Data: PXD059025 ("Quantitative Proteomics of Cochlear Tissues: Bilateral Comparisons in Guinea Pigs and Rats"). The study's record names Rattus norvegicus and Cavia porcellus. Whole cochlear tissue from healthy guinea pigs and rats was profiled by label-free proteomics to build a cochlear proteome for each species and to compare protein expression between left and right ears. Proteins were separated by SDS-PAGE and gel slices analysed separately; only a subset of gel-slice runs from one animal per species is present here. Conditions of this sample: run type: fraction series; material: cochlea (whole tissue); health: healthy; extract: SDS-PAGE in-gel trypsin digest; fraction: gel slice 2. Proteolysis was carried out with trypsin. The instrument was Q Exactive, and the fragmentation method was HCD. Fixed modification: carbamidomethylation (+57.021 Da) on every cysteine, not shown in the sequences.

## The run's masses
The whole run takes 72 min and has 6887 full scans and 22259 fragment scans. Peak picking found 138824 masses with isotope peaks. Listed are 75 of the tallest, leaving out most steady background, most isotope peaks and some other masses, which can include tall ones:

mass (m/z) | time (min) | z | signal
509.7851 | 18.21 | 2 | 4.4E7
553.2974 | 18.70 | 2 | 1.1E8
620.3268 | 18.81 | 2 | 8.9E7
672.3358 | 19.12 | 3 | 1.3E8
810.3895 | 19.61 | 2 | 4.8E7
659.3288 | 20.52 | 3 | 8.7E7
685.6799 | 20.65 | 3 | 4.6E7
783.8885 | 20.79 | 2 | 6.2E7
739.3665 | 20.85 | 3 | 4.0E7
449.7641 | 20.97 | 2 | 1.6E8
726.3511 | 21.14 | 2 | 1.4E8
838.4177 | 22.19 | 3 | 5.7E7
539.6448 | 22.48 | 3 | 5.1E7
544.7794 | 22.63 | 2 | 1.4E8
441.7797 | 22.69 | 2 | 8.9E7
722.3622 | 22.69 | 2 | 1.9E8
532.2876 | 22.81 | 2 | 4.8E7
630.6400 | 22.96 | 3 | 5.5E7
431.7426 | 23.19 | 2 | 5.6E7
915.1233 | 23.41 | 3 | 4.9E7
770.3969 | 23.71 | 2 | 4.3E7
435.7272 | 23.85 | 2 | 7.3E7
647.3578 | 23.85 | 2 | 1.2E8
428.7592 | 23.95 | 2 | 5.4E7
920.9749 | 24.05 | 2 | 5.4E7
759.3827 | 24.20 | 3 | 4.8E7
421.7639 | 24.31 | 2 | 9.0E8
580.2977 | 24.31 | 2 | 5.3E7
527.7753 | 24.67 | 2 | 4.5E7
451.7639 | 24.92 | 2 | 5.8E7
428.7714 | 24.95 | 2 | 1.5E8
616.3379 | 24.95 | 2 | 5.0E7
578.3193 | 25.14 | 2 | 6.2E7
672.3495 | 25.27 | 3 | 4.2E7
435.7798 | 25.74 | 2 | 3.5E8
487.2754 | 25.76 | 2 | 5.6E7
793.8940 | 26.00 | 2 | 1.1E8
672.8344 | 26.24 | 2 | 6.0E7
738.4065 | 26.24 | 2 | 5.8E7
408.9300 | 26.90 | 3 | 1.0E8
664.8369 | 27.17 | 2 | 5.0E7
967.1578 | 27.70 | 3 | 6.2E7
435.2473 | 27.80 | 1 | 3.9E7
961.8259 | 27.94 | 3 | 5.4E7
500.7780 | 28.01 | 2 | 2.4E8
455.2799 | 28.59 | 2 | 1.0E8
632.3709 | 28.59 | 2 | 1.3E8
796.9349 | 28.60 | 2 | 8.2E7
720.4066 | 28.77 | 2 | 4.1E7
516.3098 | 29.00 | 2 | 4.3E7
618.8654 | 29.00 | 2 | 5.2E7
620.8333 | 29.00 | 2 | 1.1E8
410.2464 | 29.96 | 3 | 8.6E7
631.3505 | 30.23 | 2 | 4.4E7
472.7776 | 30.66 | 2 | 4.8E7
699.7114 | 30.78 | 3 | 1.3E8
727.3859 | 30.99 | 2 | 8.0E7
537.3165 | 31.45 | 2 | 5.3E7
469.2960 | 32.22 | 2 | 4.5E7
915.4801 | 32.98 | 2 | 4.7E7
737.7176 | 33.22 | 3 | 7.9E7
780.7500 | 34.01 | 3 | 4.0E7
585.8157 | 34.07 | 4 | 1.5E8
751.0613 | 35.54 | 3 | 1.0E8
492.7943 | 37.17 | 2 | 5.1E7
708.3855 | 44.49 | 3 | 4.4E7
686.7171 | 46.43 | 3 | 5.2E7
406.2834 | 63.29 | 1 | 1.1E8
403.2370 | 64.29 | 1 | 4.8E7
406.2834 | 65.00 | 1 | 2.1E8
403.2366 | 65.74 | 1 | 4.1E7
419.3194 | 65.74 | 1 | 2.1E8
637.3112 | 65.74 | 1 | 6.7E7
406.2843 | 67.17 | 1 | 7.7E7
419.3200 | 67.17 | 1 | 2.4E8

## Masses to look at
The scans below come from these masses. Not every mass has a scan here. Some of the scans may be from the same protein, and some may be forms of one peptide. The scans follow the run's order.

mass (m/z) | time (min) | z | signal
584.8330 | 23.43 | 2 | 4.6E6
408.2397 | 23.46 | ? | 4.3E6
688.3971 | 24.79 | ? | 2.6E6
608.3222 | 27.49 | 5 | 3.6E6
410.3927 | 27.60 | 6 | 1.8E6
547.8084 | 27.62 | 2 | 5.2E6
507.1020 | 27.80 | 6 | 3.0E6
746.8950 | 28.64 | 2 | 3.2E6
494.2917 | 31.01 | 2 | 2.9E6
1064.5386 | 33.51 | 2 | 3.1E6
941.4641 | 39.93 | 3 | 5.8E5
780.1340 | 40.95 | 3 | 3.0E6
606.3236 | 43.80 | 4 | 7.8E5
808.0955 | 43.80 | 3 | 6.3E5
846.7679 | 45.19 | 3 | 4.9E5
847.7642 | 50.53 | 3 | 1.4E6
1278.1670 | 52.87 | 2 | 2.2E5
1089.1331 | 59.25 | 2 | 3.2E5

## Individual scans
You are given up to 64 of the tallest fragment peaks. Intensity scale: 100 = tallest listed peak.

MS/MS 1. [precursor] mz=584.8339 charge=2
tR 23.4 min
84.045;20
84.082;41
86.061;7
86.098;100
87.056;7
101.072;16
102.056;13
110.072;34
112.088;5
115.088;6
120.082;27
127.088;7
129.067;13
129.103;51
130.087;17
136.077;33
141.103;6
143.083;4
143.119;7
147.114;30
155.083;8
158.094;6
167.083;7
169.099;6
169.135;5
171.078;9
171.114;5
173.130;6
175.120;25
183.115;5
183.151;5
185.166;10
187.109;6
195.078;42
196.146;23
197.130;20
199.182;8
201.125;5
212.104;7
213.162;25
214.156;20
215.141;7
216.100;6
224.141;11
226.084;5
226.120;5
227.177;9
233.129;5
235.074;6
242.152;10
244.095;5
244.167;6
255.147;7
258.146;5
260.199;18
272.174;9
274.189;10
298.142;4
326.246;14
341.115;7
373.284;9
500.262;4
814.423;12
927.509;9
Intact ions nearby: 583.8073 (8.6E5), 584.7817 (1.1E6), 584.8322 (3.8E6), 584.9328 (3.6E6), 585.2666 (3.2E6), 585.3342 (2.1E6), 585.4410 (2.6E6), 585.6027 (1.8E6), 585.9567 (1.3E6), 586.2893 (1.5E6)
Proposed sequence: QIISNLNNPR
Assignment confidence: 99%
Ions assigned: 84.045 [immonium Q-NH3], 86.098 [immonium L/I], 87.056 [immonium N], 101.072 [a1], 112.088 [immonium R-NH3], 158.094 [y1-NH3], 175.120 [y1], 214.156 [a2], 224.141 [b2-H2O], 242.152 [b2], 255.147 [y2-NH3], 272.174 [y2], 500.262 [y4], 814.423 [y7], 927.509 [y8]

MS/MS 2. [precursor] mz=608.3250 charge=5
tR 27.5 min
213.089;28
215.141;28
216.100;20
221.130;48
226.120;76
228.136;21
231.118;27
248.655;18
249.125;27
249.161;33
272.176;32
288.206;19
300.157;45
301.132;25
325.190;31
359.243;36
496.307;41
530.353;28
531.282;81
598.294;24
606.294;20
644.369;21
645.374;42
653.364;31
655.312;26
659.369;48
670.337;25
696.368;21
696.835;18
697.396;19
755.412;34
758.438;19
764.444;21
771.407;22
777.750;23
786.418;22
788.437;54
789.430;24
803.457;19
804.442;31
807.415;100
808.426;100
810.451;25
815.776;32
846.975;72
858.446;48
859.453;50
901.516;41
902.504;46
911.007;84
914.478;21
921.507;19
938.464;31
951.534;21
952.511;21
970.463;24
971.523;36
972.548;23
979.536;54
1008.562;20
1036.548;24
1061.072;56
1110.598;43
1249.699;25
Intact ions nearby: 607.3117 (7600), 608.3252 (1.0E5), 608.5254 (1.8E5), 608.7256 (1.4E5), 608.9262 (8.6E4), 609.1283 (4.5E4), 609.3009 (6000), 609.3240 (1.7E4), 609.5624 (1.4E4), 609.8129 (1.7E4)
Proposed sequence: FTETNPQVYHQSSLRPHGVTVYHALR
Assignment confidence: 99%
Ions assigned: 221.130 [a2], 231.118 [b2-H2O], 248.655 [y4++], 249.125 [b2], 288.206 [y2], 325.190 [PQV internal], 359.243 [y3], 496.307 [y4], 653.364 [y17+++], 659.369 [y5], 758.438 [y6], 803.457 [y14++], 815.776 [y21+++], 846.975 [y15++], 911.007 [y16++], 979.536 [y17++], 1061.072 [y18++], 1110.598 [y19++], 1249.699 [y11]

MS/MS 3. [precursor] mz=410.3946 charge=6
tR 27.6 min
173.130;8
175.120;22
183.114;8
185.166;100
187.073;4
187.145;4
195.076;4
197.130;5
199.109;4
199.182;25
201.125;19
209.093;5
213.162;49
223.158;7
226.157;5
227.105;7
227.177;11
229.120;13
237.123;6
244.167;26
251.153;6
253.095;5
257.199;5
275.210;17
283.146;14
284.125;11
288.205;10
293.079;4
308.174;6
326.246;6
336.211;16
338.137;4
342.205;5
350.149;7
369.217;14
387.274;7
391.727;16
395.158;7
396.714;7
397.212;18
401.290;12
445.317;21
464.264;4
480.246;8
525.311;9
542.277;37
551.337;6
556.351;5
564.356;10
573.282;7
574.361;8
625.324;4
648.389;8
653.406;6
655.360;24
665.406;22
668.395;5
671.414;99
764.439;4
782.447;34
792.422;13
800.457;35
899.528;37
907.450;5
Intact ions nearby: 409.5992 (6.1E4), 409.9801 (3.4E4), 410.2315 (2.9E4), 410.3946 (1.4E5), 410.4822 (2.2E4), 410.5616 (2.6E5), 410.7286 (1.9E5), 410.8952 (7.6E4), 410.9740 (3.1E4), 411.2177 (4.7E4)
Proposed sequence: APVLHFYVRPSGHEGAASGHVLR
Assignment confidence: 60%
Lower-ranked matches: something else 40%
Ions assigned: 175.120 [y1], 288.205 [y2], 387.274 [y3], 464.264 [b8++], 668.395 [y6]
Another precursor seems to contribute: VLIVEPEGIKK (3+, m/z 408.93): 213.162 [b2], 275.210 [y2], 326.246 [b3], 445.317 [y4], 574.361 [y5], 671.414 [y6], 800.457 [y7], 899.528 [y8]

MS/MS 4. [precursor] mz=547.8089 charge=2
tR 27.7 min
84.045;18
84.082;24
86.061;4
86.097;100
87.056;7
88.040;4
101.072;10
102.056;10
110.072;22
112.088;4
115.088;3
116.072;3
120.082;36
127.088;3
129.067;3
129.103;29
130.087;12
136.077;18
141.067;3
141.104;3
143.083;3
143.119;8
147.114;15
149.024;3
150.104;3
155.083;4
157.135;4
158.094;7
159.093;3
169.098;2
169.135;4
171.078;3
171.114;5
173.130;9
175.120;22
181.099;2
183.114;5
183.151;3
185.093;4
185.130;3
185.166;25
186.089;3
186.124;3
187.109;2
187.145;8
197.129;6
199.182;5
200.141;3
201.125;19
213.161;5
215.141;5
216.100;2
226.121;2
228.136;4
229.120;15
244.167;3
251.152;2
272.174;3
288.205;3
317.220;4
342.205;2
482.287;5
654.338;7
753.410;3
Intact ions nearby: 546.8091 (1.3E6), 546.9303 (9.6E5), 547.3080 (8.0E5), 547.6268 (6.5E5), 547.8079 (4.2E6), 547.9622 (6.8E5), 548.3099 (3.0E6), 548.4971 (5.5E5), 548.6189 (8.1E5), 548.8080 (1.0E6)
Proposed sequence: DLLVGDLHGR
Assignment confidence: 65%
Lower-ranked matches: DLIVCLFSK 35%
Ions assigned for the leading candidate: 86.097 [immonium L/I], 88.040 [a1], 110.072 [immonium H], 112.088 [immonium R-NH3], 158.094 [y1-NH3], 175.120 [y1], 201.125 [a2], 229.120 [b2], 342.205 [b3], 482.287 [y4], 654.338 [y6], 753.410 [y7]

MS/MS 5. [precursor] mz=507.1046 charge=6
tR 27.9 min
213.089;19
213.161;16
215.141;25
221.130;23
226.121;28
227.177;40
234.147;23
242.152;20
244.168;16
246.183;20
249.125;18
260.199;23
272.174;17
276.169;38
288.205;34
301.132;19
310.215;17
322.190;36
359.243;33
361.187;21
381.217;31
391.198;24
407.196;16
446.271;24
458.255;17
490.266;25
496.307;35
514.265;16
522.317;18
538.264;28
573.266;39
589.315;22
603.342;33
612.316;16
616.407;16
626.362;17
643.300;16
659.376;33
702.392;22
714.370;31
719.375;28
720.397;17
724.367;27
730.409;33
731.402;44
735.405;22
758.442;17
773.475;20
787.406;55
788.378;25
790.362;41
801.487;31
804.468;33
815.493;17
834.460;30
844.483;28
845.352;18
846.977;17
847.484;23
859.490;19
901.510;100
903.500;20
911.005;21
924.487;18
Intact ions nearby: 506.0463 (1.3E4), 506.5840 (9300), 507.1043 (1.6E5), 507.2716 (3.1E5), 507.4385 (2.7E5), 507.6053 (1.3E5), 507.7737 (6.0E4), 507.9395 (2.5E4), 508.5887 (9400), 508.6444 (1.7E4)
The same neutral mass as scan 2, in a different charge state and at about the same time. Recurring here: that scan's b2, y2, y3, y4, y5, y6, y15++ and y16++.
Proposed sequence: FTETNPQVYHQSSLRPHGVTVYHALR
Assignment confidence: 90%
Ions assigned: 221.130 [a2], 249.125 [b2], 288.205 [y2], 359.243 [y3], 496.307 [y4], 659.376 [y5], 758.442 [y6], 846.977 [y15++], 847.484 [y15++ isotope], 859.490 [y7], 911.005 [y16++]

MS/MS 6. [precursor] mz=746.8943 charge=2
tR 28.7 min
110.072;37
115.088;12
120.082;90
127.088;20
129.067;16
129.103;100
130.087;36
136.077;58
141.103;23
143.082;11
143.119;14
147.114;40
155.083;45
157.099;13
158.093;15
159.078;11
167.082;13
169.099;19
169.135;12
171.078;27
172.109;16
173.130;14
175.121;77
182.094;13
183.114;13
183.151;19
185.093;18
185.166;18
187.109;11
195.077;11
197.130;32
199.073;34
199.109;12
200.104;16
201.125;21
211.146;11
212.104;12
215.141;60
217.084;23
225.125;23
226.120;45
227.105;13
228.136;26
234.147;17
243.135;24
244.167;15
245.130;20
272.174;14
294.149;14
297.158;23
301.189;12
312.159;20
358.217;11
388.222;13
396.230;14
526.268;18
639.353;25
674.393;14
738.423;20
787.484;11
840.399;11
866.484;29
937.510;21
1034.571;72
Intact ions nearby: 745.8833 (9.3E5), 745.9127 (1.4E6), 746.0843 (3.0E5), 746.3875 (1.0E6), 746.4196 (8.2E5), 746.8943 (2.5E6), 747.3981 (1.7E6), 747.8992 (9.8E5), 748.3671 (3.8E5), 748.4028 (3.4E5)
Proposed sequence: ELSEPAGAVIYTSR
Assignment confidence: 99%
Ions assigned: 136.077 [immonium Y], 158.093 [y1-NH3], 175.121 [y1], 200.104 [AGA internal], 215.141 [a2], 225.125 [b2-H2O], 226.120 [PAG internal], 228.136 [GAV internal], 243.135 [b2], 245.130 [y2-NH3], 297.158 [PAGA internal], 312.159 [b3-H2O], 396.230 [y7-H2O++], 526.268 [y4], 639.353 [y5], 738.423 [y6], 866.484 [y8], 937.510 [y9], 1034.571 [y10]

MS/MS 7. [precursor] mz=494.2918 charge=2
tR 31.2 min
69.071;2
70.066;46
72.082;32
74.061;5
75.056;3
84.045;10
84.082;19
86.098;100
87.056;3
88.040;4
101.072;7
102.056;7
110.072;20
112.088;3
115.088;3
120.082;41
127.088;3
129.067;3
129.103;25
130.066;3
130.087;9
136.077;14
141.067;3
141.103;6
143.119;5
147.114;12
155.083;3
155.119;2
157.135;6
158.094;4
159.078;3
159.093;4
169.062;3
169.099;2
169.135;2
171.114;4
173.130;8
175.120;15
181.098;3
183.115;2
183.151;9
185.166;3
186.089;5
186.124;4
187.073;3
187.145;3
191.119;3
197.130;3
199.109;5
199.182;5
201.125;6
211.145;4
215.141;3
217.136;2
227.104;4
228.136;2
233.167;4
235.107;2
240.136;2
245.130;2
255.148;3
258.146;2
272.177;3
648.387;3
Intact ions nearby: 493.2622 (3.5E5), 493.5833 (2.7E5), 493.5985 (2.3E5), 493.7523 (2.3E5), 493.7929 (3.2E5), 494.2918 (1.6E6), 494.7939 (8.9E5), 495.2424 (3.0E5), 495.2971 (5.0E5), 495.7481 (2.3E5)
Proposed sequence: ADVLFVAPR
Assignment confidence: 40%
Lower-ranked matches: something else 60%
Ions assigned: 70.066 [immonium P], 72.082 [immonium V], 86.098 [immonium L/I], 88.040 [immonium D], 112.088 [immonium R-NH3], 120.082 [immonium F], 141.103 [AP-CO internal], 143.119 [VA-CO internal], 158.094 [y1-NH3], 159.078 [a2], 169.062 [b2-H2O], 169.099 [AP internal], 171.114 [VA internal], 175.120 [y1], 187.073 [b2], 255.148 [y2-NH3], 258.146 [a3], 272.177 [y2]

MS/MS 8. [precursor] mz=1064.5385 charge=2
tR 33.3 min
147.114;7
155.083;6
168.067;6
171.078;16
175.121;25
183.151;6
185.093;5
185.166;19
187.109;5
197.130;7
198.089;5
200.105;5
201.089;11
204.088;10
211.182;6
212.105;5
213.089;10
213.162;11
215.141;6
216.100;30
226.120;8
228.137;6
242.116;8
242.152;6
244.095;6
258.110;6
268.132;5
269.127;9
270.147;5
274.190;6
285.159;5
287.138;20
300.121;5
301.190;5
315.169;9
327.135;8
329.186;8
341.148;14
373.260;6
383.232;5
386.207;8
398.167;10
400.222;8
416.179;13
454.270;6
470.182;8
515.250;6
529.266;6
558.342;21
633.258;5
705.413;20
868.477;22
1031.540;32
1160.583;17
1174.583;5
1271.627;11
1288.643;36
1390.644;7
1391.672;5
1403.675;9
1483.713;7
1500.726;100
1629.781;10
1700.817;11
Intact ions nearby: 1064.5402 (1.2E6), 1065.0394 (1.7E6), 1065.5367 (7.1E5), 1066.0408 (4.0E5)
Proposed sequence: IVSGAAEPDQEYYFGQVVR
Assignment confidence: 99%
Ions assigned: 175.121 [y1], 185.093 [PD-CO internal], 185.166 [a2], 187.109 [VS internal], 198.089 [SGA-H2O internal], 200.105 [GAA internal], 201.089 [AE internal], 213.089 [PD internal], 213.162 [b2], 216.100 [SGA internal], 228.137 [QV internal], 244.095 [DQ internal], 258.110 [QE internal], 274.190 [y2], 285.159 [GQV internal], 287.138 [SGAA internal], 315.169 [VSGA internal], 327.135 [YY internal], 341.148 [PDQ internal], 373.260 [y3], 558.342 [y5], 633.258 [PDQEY internal], 705.413 [y6], 868.477 [y7], 1031.540 [y8], 1160.583 [y9], 1271.627 [y10-NH3], 1288.643 [y10], 1403.675 [y11], 1483.713 [y12-NH3], 1500.726 [y12], 1629.781 [y13], 1700.817 [y14]

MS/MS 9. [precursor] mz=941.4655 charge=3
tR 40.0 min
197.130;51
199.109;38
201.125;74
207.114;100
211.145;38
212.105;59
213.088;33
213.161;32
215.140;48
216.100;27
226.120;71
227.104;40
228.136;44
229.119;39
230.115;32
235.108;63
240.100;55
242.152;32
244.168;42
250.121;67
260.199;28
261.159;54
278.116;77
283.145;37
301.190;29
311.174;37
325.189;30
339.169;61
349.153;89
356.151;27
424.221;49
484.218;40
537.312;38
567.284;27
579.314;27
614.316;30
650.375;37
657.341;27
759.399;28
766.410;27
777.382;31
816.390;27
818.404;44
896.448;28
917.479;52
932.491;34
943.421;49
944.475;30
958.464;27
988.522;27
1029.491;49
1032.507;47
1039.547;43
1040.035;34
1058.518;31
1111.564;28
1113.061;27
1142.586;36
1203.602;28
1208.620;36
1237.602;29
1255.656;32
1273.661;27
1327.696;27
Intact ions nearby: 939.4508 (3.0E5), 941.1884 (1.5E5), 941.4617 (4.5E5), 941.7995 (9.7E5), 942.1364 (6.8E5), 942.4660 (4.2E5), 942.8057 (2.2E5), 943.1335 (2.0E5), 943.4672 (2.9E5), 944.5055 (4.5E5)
Proposed sequence: AYNYVGQEVDGYHAFQTLTQIYNK
Assignment confidence: 90%
Ions assigned: 207.114 [a2], 235.108 [b2], 261.159 [y2], 349.153 [b3], 424.221 [y3], 537.312 [y4], 766.410 [y6], 1237.602 [y21++], 1255.656 [y10]

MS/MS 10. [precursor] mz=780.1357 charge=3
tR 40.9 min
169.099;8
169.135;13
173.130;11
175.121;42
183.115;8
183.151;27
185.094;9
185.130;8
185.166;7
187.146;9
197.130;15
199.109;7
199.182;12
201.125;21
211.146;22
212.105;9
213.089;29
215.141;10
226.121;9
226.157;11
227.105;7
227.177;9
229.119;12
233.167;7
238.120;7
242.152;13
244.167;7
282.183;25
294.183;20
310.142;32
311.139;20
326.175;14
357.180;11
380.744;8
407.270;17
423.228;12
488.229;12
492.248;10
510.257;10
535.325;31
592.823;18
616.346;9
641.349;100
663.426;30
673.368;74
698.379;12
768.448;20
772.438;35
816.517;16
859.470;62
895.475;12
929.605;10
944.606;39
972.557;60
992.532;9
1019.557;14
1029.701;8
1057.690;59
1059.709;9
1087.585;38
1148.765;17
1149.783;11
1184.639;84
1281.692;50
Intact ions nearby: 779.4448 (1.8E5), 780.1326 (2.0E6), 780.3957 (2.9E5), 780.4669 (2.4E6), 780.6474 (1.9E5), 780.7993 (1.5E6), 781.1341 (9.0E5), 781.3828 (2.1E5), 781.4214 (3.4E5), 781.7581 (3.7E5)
Proposed sequence: KPPVLQPLALPPDLSVGQALER
Assignment confidence: 99%
Ions assigned: 169.135 [PV-CO internal], 173.130 [LS-CO internal], 175.121 [y1], 183.115 [LS-H2O internal], 183.151 [PL-CO internal], 185.094 [PD-CO internal], 185.130 [LA internal], 197.130 [PV internal], 201.125 [LS internal], 211.146 [PL internal], 213.089 [PD internal], 226.121 [QP internal], 226.157 [b2], 229.119 [DL internal], 242.152 [LQ internal], 282.183 [PLA internal], 294.183 [PPV internal], 310.142 [PPD internal], 326.175 [PDL internal], 380.744 [b7++], 407.270 [PPVL internal], 423.228 [LPPD internal], 510.257 [PPDLS internal], 535.325 [PPVLQ internal], 592.823 [y11++], 616.346 [y5], 641.349 [y12++], 663.426 [b6], 673.368 [y6], 772.438 [y7], 859.470 [y8], 944.606 [b9], 972.557 [y9], 1057.690 [b10], 1087.585 [y10], 1184.639 [y11], 1281.692 [y12]

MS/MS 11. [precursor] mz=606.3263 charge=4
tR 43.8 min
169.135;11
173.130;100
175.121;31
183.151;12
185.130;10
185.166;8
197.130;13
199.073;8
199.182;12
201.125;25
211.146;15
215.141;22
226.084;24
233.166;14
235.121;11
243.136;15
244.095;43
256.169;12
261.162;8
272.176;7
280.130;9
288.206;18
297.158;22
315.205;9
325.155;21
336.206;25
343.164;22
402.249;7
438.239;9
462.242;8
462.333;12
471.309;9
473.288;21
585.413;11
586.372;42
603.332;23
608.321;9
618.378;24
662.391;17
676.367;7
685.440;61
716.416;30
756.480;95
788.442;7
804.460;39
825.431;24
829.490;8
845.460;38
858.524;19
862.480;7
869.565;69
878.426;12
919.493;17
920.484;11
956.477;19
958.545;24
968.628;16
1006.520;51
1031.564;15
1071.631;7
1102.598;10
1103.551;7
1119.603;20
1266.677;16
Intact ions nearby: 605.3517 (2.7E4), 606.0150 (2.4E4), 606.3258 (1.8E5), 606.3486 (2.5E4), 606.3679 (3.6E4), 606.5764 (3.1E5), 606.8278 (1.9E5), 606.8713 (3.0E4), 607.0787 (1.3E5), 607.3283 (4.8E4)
Proposed sequence: SIVVHPTAGYMFLSDWFRPAK
Assignment confidence: 99%
Ions assigned: 173.130 [a2], 201.125 [b2], 315.205 [y3], 336.206 [VVH internal], 471.309 [y4], 618.378 [y5], 716.416 [b7-H2O], 804.460 [y6], 862.480 [b9], 919.493 [y7], 1006.520 [y8], 1119.603 [y9], 1266.677 [y10]
Another precursor seems to contribute: ENVLAVLANIR (2+, m/z 606.37): 175.121 [y1], 244.095 [b2], 288.206 [y2], 343.164 [b3], 402.249 [y3], 473.288 [y4], 586.372 [y5], 685.440 [y6], 756.480 [y7], 869.565 [y8], 968.628 [y9]

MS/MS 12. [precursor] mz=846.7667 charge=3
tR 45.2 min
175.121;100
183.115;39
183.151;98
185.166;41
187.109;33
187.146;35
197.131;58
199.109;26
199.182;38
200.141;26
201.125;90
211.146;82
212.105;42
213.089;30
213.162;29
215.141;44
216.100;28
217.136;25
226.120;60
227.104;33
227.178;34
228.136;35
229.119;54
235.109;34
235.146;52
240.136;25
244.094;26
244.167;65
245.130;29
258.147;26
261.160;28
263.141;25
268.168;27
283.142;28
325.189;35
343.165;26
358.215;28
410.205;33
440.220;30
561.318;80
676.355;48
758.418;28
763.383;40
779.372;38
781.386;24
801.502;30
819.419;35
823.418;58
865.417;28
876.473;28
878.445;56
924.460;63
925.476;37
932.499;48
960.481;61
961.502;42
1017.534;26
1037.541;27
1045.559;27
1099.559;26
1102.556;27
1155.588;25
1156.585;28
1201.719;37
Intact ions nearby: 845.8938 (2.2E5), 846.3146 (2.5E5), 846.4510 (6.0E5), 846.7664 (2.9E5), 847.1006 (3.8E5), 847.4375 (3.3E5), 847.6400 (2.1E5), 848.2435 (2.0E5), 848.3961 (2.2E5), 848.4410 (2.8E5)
Proposed sequence: EVITANRLESVECLTFDWISR
Assignment confidence: 90%
Ions assigned: 175.121 [y1], 201.125 [a2], 229.119 [b2], 245.130 [y2-NH3], 358.215 [y3-NH3], 561.318 [y4], 676.355 [y5], 823.418 [y6], 924.460 [y7], 1037.541 [y8], 1155.588 [y19++]

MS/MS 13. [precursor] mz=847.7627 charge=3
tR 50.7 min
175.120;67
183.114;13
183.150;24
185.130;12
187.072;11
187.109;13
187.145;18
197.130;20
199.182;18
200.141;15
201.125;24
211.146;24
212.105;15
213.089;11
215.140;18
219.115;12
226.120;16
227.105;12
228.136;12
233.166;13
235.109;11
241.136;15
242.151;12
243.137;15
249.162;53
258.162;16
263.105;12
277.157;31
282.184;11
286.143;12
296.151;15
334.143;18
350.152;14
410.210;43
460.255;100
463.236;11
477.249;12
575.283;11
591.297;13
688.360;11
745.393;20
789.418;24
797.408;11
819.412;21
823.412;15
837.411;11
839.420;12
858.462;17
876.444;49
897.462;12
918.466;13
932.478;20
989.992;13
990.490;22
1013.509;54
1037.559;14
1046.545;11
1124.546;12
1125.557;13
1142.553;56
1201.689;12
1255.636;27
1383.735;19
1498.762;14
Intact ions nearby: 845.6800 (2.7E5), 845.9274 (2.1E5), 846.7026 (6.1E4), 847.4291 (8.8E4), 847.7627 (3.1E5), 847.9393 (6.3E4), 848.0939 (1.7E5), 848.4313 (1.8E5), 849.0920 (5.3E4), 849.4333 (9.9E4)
Proposed sequence: LYWVDAFFDKIEHSTLDGLDR as its M+1 isotope
Assignment confidence: 99%
Ions assigned: 175.120 [y1], 187.072 [DA internal], 187.145 [TL-CO internal], 197.130 [TL-H2O internal], 215.140 [TL internal], 219.115 [AF internal], 235.109 [FD-CO internal], 243.137 [IE internal], 249.162 [a2], 263.105 [FD internal], 277.157 [b2], 286.143 [VDA internal], 334.143 [DAF internal], 350.152 [YW internal], 460.255 [y4], 463.236 [b3], 575.283 [y5], 789.418 [y7], 823.412 [y14++], 876.444 [y8], 932.478 [y16++], 989.992 [y17++], 990.490 [y17++ isotope], 1013.509 [y9], 1124.546 [y10-H2O], 1125.557 [y10-H2O isotope], 1142.553 [y10], 1255.636 [y11], 1383.735 [y12], 1498.762 [y13]

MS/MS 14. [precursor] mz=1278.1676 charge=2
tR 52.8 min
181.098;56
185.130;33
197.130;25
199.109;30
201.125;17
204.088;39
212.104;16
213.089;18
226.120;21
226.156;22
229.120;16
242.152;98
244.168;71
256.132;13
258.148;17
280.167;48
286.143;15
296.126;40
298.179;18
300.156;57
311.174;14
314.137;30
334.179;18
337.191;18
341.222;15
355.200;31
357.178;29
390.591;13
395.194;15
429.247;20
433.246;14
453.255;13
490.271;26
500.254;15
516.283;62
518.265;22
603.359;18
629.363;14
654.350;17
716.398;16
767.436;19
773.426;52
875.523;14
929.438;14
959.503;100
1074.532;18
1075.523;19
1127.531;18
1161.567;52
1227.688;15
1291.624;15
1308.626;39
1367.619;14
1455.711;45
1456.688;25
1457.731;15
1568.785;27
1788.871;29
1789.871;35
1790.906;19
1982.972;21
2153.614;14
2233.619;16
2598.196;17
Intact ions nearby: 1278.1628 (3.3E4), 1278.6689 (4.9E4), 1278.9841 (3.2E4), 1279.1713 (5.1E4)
Proposed sequence: GIALDPTVGYLFFSDWGSLSGQPK
Assignment confidence: 99%
Ions assigned: 226.156 [y2-H2O], 242.152 [b3], 244.168 [y2], 258.148 [TVG internal], 280.167 [PTV-H2O internal], 296.126 [DPT-H2O internal], 298.179 [PTV internal], 300.156 [ALD internal], 314.137 [DPT internal], 334.179 [GYL internal], 355.200 [y3-NH3], 429.247 [y4], 433.246 [VGYL internal], 516.283 [y5], 518.265 [PTVGY internal], 629.363 [y6], 716.398 [y7], 767.436 [b8], 773.426 [y8], 959.503 [y9], 1074.532 [y10], 1161.567 [y11], 1308.626 [y12], 1455.711 [y13], 1568.785 [y14], 1788.871 [y16], 1789.871 [y16 isotope]

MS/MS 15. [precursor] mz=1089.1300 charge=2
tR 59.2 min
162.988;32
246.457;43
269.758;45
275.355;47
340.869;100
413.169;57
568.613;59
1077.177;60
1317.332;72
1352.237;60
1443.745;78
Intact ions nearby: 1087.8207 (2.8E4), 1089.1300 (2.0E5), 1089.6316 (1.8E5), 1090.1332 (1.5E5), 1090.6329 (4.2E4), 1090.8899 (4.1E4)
Proposed sequence: TQALSVLQEMITQTLILFK
Assignment confidence: 60%
Lower-ranked matches: something else 40%
Ions assigned: 1443.745 [b13]

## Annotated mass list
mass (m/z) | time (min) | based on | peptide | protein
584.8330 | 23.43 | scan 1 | QIISNLNNPR | Lrp2
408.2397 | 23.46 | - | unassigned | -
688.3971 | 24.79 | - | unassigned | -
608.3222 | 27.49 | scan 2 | FTETNPQVYHQSSLRPHGVTVYHALR | Lrp2
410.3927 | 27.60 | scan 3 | APVLHFYVRPSGHEGAASGHVLR (uncertain) | Pfas, if the peptide is right
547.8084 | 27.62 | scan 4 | DLLVGDLHGR (uncertain) | Lrp2, if the peptide is right
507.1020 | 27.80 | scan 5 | FTETNPQVYHQSSLRPHGVTVYHALR | Lrp2
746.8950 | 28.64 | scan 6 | ELSEPAGAVIYTSR | Pfas
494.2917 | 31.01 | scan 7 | ADVLFVAPR (only a guess) | Ncstn, if the peptide is right
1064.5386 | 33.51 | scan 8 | IVSGAAEPDQEYYFGQVVR | Cfh
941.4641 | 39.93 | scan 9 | AYNYVGQEVDGYHAFQTLTQIYNK | Uggt1
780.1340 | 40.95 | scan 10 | KPPVLQPLALPPDLSVGQALER | Pfas
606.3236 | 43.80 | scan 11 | SIVVHPTAGYMFLSDWFRPAK | Lrp2
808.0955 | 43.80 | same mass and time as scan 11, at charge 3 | SIVVHPTAGYMFLSDWFRPAK | Lrp2
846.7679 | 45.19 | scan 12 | EVITANRLESVECLTFDWISR | Lrp2
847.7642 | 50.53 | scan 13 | LYWVDAFFDKIEHSTLDGLDR as its M+1 isotope | Lrp2
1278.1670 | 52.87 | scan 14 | GIALDPTVGYLFFSDWGSLSGQPK | Lrp2
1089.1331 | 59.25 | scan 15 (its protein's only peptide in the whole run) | TQALSVLQEMITQTLILFK (uncertain) | IF1AJ20, if the peptide is right (rests on one peptide)

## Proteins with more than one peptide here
- Scans 1, 2, 5, 11, 12, 13 and 14: 6 peptides of Low-density lipoprotein receptor-related protein 2 (Lrp2, P98158). These scans cover residues 513-536, 629-654, 775-795, 819-849 and 883-903 of its 4660 residues. Scan 4 may belong here too.
- Scans 6 and 10: 2 peptides of Phosphoribosylformylglycinamidine synthase (Pfas, D4AB17). These scans cover residues 528-541 and 645-666 of its 1337 residues. Scan 3 may belong here too.